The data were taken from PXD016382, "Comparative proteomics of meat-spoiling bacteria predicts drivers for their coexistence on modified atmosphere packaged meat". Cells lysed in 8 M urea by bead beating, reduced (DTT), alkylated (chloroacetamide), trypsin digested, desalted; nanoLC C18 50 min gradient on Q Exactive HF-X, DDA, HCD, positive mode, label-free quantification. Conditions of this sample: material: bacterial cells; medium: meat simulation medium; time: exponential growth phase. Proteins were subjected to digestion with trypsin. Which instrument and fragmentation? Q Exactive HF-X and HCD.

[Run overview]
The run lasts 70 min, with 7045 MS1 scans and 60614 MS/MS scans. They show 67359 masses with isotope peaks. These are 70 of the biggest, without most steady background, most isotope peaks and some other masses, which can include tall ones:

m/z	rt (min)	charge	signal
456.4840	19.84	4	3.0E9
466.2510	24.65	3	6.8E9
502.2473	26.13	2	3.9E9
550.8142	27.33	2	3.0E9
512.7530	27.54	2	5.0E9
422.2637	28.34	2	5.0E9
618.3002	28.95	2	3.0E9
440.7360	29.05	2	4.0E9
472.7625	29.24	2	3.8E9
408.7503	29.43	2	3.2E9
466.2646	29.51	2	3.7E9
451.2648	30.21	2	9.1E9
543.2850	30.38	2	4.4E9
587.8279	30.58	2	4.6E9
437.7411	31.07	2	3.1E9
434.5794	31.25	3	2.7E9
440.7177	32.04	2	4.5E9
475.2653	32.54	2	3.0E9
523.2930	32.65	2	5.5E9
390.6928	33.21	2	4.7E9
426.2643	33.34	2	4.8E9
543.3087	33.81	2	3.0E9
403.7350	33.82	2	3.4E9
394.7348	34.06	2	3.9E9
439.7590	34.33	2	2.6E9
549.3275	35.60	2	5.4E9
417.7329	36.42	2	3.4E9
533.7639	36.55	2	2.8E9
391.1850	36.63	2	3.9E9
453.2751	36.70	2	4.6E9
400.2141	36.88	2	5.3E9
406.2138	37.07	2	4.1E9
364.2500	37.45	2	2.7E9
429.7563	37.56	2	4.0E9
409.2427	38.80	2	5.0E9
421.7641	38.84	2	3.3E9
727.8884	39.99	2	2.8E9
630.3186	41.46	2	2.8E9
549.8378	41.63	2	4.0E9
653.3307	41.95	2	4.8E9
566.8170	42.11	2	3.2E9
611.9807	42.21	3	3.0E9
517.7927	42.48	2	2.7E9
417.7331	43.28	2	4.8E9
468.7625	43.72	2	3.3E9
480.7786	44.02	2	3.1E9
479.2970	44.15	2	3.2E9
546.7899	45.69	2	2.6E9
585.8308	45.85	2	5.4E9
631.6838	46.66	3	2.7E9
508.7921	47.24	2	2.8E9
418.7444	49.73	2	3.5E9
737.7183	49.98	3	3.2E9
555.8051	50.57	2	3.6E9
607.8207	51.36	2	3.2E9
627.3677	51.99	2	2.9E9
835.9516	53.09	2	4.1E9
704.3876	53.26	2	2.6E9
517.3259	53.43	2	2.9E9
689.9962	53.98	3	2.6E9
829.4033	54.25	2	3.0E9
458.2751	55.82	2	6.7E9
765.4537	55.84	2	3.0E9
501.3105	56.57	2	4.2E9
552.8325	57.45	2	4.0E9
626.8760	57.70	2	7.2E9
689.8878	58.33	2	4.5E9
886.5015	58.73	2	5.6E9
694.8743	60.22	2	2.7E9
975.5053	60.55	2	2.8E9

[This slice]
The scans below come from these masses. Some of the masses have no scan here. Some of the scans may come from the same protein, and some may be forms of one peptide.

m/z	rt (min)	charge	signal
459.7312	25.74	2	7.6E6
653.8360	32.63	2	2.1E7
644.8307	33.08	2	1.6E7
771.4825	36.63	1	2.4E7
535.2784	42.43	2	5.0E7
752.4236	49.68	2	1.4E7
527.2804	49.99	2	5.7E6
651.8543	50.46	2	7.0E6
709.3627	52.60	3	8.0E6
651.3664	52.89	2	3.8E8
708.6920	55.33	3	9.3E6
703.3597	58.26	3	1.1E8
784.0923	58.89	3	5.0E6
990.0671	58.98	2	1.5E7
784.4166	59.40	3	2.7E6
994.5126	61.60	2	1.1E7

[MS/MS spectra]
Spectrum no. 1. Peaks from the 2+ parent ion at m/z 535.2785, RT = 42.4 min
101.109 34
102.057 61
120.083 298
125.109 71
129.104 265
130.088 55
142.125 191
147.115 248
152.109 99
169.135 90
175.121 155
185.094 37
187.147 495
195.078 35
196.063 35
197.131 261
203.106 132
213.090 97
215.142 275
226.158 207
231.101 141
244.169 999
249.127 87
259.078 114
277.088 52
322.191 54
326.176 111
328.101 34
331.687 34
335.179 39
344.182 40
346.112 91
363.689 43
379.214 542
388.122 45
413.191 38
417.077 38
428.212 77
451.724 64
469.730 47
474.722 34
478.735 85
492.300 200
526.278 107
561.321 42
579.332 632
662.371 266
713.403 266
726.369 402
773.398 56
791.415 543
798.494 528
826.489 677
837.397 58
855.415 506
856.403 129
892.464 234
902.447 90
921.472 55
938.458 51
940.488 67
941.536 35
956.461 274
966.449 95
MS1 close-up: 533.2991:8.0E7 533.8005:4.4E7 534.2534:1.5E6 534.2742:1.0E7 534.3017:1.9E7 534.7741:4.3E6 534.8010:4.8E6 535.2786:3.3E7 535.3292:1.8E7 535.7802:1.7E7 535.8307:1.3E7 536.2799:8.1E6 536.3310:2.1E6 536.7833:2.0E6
Labelled peaks: Imm-E 102.057, Imm-F 120.083, y1 175.121, a2 187.147, b2-H2O 197.131, internal-TE-CO 203.106, internal-TE-H2O 213.090, b2 215.142, internal-TE 231.101, internal-EM[+15.9949]-H2O 259.078, internal-EM[+15.9949] 277.088, y2 322.191, b3-H2O 326.176, y6-CH4SO 2+ 331.687, y6 2+ 363.689, y3 379.214, y7 2+ 428.212, y8-H2O 2+ 469.730, y8 2+ 478.735, y4 492.300, precursor-H2O 2+ 526.278, y5-H2O 561.321, y5 579.332, y6-CH4SO 662.371, y6 726.369, y7-CH4SO 791.415, y7-H2O 837.397, y7 855.415, y8-CH4SO 892.464, y8-H2O 938.458, y8 956.461
Possible identities:
1. LTEM[+15.9949]SLGFR, probability 0.99
From: DNA-directed RNA polymerase subunit alpha (rpoA, A0A9Q3XTV5)

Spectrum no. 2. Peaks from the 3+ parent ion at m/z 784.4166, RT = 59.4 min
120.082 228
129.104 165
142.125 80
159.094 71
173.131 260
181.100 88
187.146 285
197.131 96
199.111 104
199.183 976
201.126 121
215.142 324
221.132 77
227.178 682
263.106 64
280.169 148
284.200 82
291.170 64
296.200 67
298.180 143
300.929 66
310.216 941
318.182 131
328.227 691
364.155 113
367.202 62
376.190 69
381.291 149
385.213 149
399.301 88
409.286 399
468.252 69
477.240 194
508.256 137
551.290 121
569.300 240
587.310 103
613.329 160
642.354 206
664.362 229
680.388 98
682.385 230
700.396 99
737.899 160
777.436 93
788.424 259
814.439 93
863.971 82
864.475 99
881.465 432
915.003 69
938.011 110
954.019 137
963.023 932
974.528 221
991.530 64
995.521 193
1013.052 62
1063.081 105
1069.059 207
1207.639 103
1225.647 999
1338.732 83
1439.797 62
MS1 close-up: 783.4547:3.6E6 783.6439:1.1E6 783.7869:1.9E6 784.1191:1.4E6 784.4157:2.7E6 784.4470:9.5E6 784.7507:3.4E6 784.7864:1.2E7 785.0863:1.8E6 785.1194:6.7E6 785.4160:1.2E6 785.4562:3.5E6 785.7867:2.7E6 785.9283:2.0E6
Labelled peaks: Imm-F 120.082, y1-H2O 129.104, Imm-W 159.094, a2 187.146, b2-H2O 197.131, b2 215.142, y3 291.170, internal-TFD 364.155, internal-FDI 376.190, b4 477.240, y14 2+ 680.388, y15 2+ 737.899, y16 2+ 788.424, y17 2+ 881.465, y18 2+ 938.011, y10 974.528, y19 2+ 995.521, y20 2+ 1069.059
Possible identities:
1. LTFDIWTN[+0.9840]GSIKPSDALSLGSK, probability 0.90
From: DNA-directed RNA polymerase subunit alpha (rpoA, A0A9Q3XTV5)

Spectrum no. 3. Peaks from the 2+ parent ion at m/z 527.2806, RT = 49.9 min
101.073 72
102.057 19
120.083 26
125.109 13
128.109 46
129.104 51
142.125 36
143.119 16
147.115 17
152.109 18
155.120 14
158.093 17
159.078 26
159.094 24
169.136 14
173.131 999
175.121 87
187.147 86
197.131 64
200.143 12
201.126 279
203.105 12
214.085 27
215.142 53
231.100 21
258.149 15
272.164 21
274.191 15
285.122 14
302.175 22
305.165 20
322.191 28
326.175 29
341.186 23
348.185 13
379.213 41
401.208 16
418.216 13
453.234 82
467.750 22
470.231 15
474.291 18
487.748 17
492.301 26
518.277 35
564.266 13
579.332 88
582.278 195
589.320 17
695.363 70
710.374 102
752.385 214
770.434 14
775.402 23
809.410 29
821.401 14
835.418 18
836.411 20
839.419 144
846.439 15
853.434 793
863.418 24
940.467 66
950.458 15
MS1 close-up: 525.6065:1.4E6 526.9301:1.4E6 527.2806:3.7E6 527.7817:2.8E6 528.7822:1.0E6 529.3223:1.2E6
Relative to scan 1, the neutral mass is about 16.00 Da lighter. Shared peaks include that scan's b2, y1, y2, y3, y4 and y5. Moved by the same mass: scan 1's y6 to 710.374, y7 to 839.419, y8 to 940.467.
Labelled peaks: Imm-E 102.057, Imm-F 120.083, y1-NH3 158.093, y1 175.121, a2 187.147, b2-H2O 197.131, b2 215.142, internal-SLG 258.149, y2-NH3 305.165, y2 322.191, b3-H2O 326.175, y3 379.213, y4 492.301, precursor-H2O 2+ 518.277, y5 579.332, y6 710.374, y7-H2O 821.401, y7 839.419, y8 940.467
Possible identities:
1. LTEMSLGFR, probability 0.99
From: DNA-directed RNA polymerase subunit alpha (rpoA, A0A9Q3XTV5)
Probably co-isolated: NPHGQQAAWDWLR [z=3] - y3 474.291, y4 589.320, y5 775.402, y6 846.439

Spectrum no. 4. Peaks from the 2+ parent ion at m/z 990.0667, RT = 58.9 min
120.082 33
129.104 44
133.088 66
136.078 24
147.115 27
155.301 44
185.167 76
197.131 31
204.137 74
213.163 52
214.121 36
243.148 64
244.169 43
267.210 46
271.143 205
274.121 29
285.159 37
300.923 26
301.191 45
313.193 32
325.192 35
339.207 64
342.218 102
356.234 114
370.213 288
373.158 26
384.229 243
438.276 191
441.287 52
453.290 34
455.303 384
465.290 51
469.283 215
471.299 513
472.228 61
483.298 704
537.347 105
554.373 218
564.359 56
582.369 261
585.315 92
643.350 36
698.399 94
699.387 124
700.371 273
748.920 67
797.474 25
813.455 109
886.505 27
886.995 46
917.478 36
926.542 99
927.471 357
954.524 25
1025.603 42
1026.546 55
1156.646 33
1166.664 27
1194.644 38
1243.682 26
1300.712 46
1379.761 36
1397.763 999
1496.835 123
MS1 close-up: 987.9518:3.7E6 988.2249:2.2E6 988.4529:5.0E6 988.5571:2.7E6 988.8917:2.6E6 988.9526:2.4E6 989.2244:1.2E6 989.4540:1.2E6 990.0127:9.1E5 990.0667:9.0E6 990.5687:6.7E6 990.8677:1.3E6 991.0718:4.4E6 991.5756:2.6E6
Labelled peaks: y1-H2O 129.104, y1 147.115, a2 185.167, internal-VP 197.131, y2 204.137, b2 213.163, internal-GGV 214.121, internal-GGGV 271.143, internal-LGGG 285.159, internal-GGVV 313.193, internal-PGIG 325.192, y4-H2O 356.234, internal-PGSM 373.158, b5 384.229, a6 455.303, b6-H2O 465.290, y5 471.299, internal-PGSMV 472.228, b6 483.298, a7 554.373, b7-H2O 564.359, b7 582.369, internal-PGSMVL 585.315, y7 643.350, y15 2+ 699.387, y8 700.371, y16 2+ 748.920, y9 813.455, y10 926.542, b11 954.524, y11 1025.603, y12 1156.646, y13 1243.682, y14 1300.712, y15-H2O 1379.761, y15 1397.763, y16 1496.835
Possible identities:
1. VLGGGVVPGSMVLIGGDPGIGK, probability 0.99
From: DNA repair protein RadA (radA, A0A9Q3SWV5)

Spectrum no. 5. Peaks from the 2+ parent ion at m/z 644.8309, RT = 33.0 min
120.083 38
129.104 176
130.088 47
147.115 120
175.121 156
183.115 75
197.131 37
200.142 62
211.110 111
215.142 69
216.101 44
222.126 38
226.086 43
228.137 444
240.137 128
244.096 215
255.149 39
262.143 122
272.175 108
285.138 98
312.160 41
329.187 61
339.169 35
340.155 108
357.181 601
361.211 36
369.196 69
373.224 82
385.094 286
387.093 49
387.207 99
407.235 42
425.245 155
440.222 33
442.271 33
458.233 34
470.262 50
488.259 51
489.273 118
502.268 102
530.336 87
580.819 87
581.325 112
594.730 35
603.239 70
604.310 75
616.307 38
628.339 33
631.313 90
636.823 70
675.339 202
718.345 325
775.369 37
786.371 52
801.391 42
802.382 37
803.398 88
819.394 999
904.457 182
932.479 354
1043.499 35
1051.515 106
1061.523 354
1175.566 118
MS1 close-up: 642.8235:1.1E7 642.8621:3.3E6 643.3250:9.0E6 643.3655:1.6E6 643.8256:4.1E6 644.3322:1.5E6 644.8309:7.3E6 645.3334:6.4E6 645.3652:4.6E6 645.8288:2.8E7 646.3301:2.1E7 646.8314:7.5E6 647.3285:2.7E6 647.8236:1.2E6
Labelled peaks: y1 175.121, internal-IT-H2O 197.131, a2 200.142, b2-NH3 211.110, internal-IT 215.142, internal-NE-CO 216.101, internal-NE-H2O 226.086, b2 228.137, internal-NE 244.096, y2-NH3 255.149, y2 272.175, a3 329.187, b3-H2O 339.169, b3-NH3 340.155, b3 357.181, y3 373.224, a4 442.271, y8-NH3 2+ 458.233, b4 470.262, y4 502.268, y5 631.313, y6 718.345, y7-H2O 801.391, y7 819.394, y8 932.479, y9 1061.523, y10 1175.566
Possible identities:
1. INEITSEETPR, probability 0.99
From: DNA repair protein RadA (radA, A0A9Q3SWV5)

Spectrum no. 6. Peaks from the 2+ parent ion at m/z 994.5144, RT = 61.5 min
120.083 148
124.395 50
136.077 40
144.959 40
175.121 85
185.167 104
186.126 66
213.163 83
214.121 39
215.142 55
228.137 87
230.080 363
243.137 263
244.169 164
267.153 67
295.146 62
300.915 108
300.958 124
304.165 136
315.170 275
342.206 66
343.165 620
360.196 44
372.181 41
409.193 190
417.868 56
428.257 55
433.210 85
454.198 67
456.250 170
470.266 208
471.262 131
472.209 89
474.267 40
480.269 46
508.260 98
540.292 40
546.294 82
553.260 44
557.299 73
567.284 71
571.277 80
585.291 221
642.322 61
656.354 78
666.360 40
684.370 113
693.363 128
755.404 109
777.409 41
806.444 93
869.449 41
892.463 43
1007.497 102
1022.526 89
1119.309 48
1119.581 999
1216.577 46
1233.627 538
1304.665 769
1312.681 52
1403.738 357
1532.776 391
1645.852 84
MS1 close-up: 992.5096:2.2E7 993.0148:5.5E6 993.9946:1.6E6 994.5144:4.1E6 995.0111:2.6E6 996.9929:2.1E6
Labelled peaks: Imm-F 120.083, y1 175.121, internal-IE-CO 215.142, internal-GGL 228.137, b3 230.080, internal-IE 243.137, y2 304.165, a4 315.170, internal-IEV 342.206, b4 343.165, internal-LEE 372.181, a5 428.257, y3 433.210, b5 456.250, y4 546.294, a6 557.299, b6-H2O 567.284, b6 585.291, b7-H2O 666.360, b7 684.370, y5 693.363, b8 755.404, y6 806.444, b9 869.449, y8 1022.526, y9 1119.581, y10 1233.627, y11 1304.665, y12 1403.738, y13 1532.776, y14 1645.852
Possible identities:
1. DGGLIEVANPSEIFLEER, probability 0.99
From: DNA repair protein RadA (radA, A0A9Q3SWV5)

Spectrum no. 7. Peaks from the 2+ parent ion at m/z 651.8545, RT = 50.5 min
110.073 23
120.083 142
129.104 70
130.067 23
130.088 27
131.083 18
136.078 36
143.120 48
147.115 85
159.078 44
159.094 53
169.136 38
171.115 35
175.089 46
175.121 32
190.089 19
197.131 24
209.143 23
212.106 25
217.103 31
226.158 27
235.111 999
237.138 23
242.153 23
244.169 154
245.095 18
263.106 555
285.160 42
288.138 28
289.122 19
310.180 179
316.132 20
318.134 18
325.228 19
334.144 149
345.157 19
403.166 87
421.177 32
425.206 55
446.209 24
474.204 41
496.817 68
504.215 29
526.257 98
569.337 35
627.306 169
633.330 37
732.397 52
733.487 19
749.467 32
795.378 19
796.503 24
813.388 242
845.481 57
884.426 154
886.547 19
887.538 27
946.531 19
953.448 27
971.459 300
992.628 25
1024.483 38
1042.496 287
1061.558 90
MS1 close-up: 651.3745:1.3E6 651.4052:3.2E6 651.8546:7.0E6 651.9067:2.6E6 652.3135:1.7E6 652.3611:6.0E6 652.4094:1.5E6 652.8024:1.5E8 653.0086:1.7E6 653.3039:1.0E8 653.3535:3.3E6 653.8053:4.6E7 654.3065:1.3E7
Labelled peaks: y1 175.121, b3 242.153, y5 633.330, y6 732.397, y7 845.481, y8 946.531, y9 1061.558
Possible identities:
1. AGIN[+0.9840]TIVELTDR, probability 0.80
From: DNA-directed RNA polymerase subunit alpha (rpoA, A0A9Q3XTV5), if the peptide is right

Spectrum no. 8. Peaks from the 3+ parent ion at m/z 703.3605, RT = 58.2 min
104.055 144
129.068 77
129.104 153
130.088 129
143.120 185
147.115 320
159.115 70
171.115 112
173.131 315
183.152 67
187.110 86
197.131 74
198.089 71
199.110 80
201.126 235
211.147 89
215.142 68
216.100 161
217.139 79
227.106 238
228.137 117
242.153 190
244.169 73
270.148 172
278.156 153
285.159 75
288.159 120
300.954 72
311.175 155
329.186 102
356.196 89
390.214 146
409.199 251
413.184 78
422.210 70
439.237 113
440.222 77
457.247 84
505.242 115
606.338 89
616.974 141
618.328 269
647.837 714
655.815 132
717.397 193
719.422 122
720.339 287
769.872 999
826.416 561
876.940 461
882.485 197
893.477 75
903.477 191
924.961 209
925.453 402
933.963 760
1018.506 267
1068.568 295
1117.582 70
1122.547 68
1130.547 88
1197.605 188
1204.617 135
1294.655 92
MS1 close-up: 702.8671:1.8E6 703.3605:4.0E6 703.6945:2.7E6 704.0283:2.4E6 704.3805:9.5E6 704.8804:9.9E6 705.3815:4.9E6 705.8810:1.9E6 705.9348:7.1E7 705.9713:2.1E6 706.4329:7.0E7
Labelled peaks: Imm-M 104.055, b2 129.068, y1-H2O 129.104, y1-NH3 130.088, internal-GI-CO 143.120, y1 147.115, internal-GI 171.115, internal-TI-H2O 197.131, internal-NT-H2O 198.089, internal-TI 215.142, internal-NT 216.100, internal-IN 228.137, b3 242.153, y2 278.156, internal-GIN 285.159, internal-INT-H2O 311.175, internal-INT 329.186, b4 356.196, y3 409.199, y7 2+ 413.184, b5-H2O 439.237, b5-NH3 440.222, b5 457.247, y11 2+ 655.815, y12 2+ 720.339, y13 2+ 769.872, y14 2+ 826.416, y15 2+ 876.940, y16-H2O 2+ 924.961, y16-NH3 2+ 925.453, y16 2+ 933.963
Possible identities:
1. AGINTIVELTDRTEADMMK, probability 0.99
From: DNA-directed RNA polymerase subunit alpha (rpoA, A0A9Q3XTV5)
Probably co-isolated: SLSVDWVLDASGR [z=2] - b2 201.126, b3 288.159, y4 390.214, y5 505.242, y6 618.328, y7 717.397, y8 903.477, y9 1018.506, y10 1117.582, y11 1204.617

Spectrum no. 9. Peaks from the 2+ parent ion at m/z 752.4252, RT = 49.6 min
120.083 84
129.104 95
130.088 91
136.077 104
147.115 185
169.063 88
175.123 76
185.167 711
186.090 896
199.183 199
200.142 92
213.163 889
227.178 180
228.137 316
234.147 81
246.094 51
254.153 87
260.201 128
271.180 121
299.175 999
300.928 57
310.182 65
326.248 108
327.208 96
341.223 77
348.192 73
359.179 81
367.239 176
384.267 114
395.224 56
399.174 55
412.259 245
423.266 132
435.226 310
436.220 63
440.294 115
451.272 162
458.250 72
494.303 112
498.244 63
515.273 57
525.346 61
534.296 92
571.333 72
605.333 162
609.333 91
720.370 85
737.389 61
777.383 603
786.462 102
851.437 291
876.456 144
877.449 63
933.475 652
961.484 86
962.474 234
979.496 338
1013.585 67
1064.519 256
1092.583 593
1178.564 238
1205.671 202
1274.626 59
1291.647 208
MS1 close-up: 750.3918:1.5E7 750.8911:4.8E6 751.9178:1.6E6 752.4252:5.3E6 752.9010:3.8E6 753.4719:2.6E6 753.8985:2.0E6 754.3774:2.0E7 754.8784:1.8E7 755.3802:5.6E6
Labelled peaks: y1-H2O 129.104, y1-NH3 130.088, Imm-Y 136.077, y1 147.115, b2-NH3 169.063, b2 186.090, internal-LL-CO 199.183, internal-NL-CO 200.142, internal-LL 227.178, internal-NL 228.137, y2 260.201, a3 271.180, b3 299.175, internal-NLL 341.223, a4 384.267, b4 412.259, y3 423.266, y4 494.303, b5 525.346, y5 609.333, y6-NH3 720.370, y6 737.389, y7 851.437, y8-H2O 961.484, y8-NH3 962.474, y8 979.496, y9 1092.583, y10 1205.671
Possible identities:
1. ANLLLQNQDAYLK, probability 0.99
From: DNA repair protein RadA (radA, A0A9Q3SWV5)
Probably co-isolated: IVLNMGVGDAVSNSK [z=2] - b2 213.163, y2 234.147, b3 326.248, y3 348.192, y4 435.226, b4 440.294, y5 534.296, b5 571.333, y6 605.333, y8 777.383, y9 876.456, y10 933.475, y11 1064.519, y12 1178.564, y13 1291.647

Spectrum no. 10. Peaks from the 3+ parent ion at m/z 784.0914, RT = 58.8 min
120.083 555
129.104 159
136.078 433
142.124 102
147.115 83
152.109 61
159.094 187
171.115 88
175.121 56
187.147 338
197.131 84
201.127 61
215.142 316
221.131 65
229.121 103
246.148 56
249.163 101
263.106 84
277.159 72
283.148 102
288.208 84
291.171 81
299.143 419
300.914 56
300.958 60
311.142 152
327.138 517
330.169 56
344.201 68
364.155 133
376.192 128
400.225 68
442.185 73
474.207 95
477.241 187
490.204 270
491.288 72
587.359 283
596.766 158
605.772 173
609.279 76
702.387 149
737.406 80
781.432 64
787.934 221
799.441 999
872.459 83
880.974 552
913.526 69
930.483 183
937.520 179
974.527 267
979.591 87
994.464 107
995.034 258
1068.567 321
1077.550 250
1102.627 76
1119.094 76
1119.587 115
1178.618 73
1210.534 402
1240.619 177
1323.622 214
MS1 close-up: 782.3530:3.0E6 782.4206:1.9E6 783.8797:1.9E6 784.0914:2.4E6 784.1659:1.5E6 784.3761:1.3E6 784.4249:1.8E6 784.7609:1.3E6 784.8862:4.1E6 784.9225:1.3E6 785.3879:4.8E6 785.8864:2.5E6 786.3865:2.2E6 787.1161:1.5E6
Relative to scan 2, the neutral mass is about 0.98 Da lighter. Shared peaks include that scan's b2, b4, y3 and y10. Moved by the same mass, divided by the ion's charge: scan 2's y15 2+ to 737.406, y16 2+ to 787.934, y17 2+ to 880.974, y18 2+ to 937.520, y19 2+ to 995.034.
Labelled peaks: Imm-F 120.083, y1-H2O 129.104, y1 147.115, Imm-W 159.094, a2 187.147, b2-H2O 197.131, b2 215.142, y5 2+ 246.148, y3 291.171, b3-H2O 344.201, internal-TFD 364.155, internal-FDI 376.192, b4 477.241, y5 491.288, y15 2+ 737.406, y16 2+ 787.934, y17-NH3 2+ 872.459, y17 2+ 880.974, y18 2+ 937.520, y10 974.527, y19 2+ 995.034, y20 2+ 1068.567, y11 1102.627, y21 2+ 1119.094, y21 2+ iso1 1119.587
Possible identities:
1. LTFDIWTNGSIKPSDALSLGSK, probability 0.99
From: DNA-directed RNA polymerase subunit alpha (rpoA, A0A9Q3XTV5)

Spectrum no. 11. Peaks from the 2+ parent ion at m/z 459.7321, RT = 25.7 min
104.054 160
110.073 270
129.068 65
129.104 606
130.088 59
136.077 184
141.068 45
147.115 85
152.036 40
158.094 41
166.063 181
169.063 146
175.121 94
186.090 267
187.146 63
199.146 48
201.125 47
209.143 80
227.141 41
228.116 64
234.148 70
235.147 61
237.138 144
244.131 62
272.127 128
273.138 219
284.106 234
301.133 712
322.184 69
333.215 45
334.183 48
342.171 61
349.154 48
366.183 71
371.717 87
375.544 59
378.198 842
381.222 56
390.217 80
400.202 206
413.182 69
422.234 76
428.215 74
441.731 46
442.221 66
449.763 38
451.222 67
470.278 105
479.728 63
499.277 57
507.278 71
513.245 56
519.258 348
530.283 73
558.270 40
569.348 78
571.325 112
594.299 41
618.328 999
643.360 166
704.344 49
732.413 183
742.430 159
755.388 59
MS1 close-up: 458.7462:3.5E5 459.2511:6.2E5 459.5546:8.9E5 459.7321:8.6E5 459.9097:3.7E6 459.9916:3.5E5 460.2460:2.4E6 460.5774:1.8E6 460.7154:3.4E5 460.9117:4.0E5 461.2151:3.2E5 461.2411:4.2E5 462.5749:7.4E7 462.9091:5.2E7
Labelled peaks: Imm-H 110.073, Imm-Y 136.077, y1-NH3 158.094, y1 175.121, internal-HV-CO 209.143, internal-HV 237.138, a2 273.138, b2 301.133, internal-HVE 366.183, y6 2+ 378.198, y3 390.217, b3 400.202, precursor-NH3 2+ 451.222, y4 519.258, y5 618.328, y6 755.388
Possible identities:
1. YHVENTR, probability 0.98
From: DNA-directed RNA polymerase subunit alpha (rpoA, A0A9Q3XTV5)

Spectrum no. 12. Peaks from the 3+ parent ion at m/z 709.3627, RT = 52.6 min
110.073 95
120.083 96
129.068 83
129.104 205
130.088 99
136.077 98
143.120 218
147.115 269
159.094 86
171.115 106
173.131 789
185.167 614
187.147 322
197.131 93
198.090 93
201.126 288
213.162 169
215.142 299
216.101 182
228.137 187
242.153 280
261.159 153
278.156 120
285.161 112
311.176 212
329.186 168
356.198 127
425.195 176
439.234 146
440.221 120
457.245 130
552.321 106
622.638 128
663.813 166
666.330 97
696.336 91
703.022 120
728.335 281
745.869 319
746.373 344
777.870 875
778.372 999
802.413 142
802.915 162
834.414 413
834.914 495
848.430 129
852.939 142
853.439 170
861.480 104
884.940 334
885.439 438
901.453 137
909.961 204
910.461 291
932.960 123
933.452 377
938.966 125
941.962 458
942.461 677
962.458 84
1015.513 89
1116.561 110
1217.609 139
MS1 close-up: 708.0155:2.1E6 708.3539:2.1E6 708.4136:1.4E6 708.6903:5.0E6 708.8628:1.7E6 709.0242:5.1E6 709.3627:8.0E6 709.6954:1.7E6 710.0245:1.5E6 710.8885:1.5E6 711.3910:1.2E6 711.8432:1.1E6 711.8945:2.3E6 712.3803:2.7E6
Labelled peaks: b2 129.068, y1-H2O 129.104, y1-NH3 130.088, y1 147.115, b3 242.153, y2 278.156, internal-GIN 285.161, internal-INT-H2O 311.176, internal-INT 329.186, b4 356.198, y3 425.195, b5-H2O 439.234, b5-NH3 440.221, b5 457.245, b6-H2O 552.321, y11 2+ 663.813, y12-CH4SO 2+ 696.336, precursor-NH3 3+ 703.022, y12 2+ 728.335, y13-CH4SO 2+ 745.869, y13-CH4SO 2+ iso1 746.373, y13 2+ 777.870, y13 2+ iso1 778.372, y14-CH4SO 2+ 802.413, y14-CH4SO 2+ iso1 802.915, y14 2+ 834.414, y14 2+ iso1 834.914, y15-CH4SO 2+ 852.939, y15-CH4SO 2+ iso1 853.439, y15 2+ 884.940, y15 2+ iso1 885.439, y16-CH4SO 2+ 909.961, y16-CH4SO 2+ iso1 910.461, y16-H2O 2+ 932.960, y16-NH3 2+ 933.452, y16 2+ 941.962, y16 2+ iso1 942.461
Possible identities:
1. AGINTIVELTDRTEADM[+15.9949]MK selected as M+2, probability 0.95
From: DNA-directed RNA polymerase subunit alpha (rpoA, A0A9Q3XTV5)

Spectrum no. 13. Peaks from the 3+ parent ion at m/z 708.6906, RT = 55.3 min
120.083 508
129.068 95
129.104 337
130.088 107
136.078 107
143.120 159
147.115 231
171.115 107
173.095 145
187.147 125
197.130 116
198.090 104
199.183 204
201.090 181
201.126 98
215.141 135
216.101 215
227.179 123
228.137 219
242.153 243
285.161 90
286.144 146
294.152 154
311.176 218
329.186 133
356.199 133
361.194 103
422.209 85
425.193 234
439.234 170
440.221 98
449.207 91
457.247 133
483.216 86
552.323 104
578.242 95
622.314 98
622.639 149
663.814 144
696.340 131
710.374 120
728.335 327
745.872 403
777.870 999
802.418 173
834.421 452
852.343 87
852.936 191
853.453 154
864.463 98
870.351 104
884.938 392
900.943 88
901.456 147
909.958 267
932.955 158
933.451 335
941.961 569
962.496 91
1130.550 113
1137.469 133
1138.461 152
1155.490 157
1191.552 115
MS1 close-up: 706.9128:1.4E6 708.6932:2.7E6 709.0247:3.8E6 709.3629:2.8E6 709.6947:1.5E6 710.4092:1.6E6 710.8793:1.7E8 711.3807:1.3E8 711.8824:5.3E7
Compared with scan 8, the neutral mass is about 15.99 Da heavier. Shared peaks include scan 8's b2, b3, b4, b5 and y1. Shifted by that mass, divided by the ion's charge: scan 8's y2 to 294.152, y3 to 425.193, y11 2+ to 663.814, y12 2+ to 728.335, y13 2+ to 777.870.
Labelled peaks: b2 129.068, y1-H2O 129.104, y1-NH3 130.088, y1 147.115, b3 242.153, internal-GIN 285.161, y2 294.152, internal-INT-H2O 311.176, internal-INT 329.186, b4 356.199, y3-CH4SO 361.194, y3 425.193, b5-H2O 439.234, b5-NH3 440.221, b5 457.247, b6-H2O 552.323, y11 2+ 663.814, y12-CH4SO 2+ 696.340, y12 2+ 728.335, y13-CH4SO 2+ 745.872, y13 2+ 777.870, y14-CH4SO 2+ 802.418, y14 2+ 834.421, y15-CH4SO 2+ 852.936, y15 2+ 884.938, y16-CH4SO 2+ 909.958, y16-H2O 2+ 932.955, y16-NH3 2+ 933.451, y16 2+ 941.961
Possible identities:
1. AGINTIVELTDRTEADMM[+15.9949]K, probability 0.90
2. AGINTIVELTDRTEADM[+15.9949]MK, probability 0.05
From: DNA-directed RNA polymerase subunit alpha (rpoA, A0A9Q3XTV5)

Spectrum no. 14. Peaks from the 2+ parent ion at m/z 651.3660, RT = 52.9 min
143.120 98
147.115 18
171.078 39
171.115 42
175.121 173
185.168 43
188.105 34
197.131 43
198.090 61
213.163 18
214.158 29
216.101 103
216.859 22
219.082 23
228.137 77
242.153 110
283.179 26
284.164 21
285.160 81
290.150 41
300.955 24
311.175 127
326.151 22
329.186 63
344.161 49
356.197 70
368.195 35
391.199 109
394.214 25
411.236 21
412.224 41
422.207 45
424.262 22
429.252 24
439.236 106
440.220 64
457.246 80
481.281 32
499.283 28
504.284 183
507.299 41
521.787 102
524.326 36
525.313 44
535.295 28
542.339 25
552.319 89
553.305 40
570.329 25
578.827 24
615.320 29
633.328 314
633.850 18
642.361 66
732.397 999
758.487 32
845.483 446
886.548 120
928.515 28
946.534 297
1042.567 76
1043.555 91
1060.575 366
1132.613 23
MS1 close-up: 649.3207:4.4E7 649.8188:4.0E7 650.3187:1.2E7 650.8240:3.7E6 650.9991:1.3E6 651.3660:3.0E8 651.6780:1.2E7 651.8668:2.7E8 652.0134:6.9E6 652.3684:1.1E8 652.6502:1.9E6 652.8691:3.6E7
Relative to scan 8, the neutral mass is about 806.34 Da lighter. The peaks in common include scan 8's b3, b4 and b5.
Labelled peaks: internal-GI-CO 143.120, internal-GI 171.115, y1 175.121, internal-IV-CO 185.168, internal-NT-CO 188.105, internal-NT-H2O 198.090, internal-IV 213.163, a3 214.158, internal-NT 216.101, internal-IN 228.137, b3 242.153, internal-GIN 285.160, y2 290.150, internal-INT-H2O 311.175, internal-INT 329.186, b4 356.197, y3 391.199, a5 429.252, b5-H2O 439.236, b5-NH3 440.220, b5 457.246, y4 504.284, y9-H2O 2+ 521.787, a6 542.339, b6-H2O 552.319, b6-NH3 553.305, b6 570.329, y10-NH3 2+ 578.827, y5-H2O 615.320, y5 633.328, precursor-H2O 2+ 642.361, y6 732.397, y7 845.483, y8-H2O 928.515, y8 946.534, y9-H2O 1042.567, y9-NH3 1043.555, y9 1060.575
Possible identities:
1. AGINTIVELTDR, probability 0.99
From: DNA-directed RNA polymerase subunit alpha (rpoA, A0A9Q3XTV5)

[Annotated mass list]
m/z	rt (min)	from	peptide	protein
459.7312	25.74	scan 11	YHVENTR	rpoA
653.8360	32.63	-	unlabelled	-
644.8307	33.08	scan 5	INEITSEETPR	radA
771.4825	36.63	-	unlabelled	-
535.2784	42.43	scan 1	LTEM[+15.9949]SLGFR	rpoA
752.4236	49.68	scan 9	ANLLLQNQDAYLK	radA
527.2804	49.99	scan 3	LTEMSLGFR	rpoA
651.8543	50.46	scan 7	AGIN[+0.9840]TIVELTDR (uncertain)	rpoA, if the peptide is right
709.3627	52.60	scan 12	AGINTIVELTDRTEADM[+15.9949]MK selected as M+2	rpoA
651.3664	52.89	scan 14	AGINTIVELTDR	rpoA
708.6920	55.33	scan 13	AGINTIVELTDRTEADMM[+15.9949]K (site uncertain)	rpoA
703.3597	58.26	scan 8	AGINTIVELTDRTEADMMK	rpoA
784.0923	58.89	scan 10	LTFDIWTNGSIKPSDALSLGSK	rpoA
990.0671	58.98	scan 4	VLGGGVVPGSMVLIGGDPGIGK	radA
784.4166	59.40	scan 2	LTFDIWTN[+0.9840]GSIKPSDALSLGSK	rpoA
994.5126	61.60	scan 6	DGGLIEVANPSEIFLEER	radA

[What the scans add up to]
- Scans 1, 2, 3, 8, 10, 11, 12, 13 and 14: 5 peptides of DNA-directed RNA polymerase subunit alpha (rpoA, A0A9Q3XTV5). These scans cover residues 178-184, 194-215, 269-287 and 303-311 of its 314 residues. Scan 7 may belong here too.
- Scans 4, 5, 6 and 9: 4 peptides of DNA repair protein RadA (radA, A0A9Q3SWV5). These scans cover residues 61-71, 82-103, 269-286 and 344-356 of its 455 residues.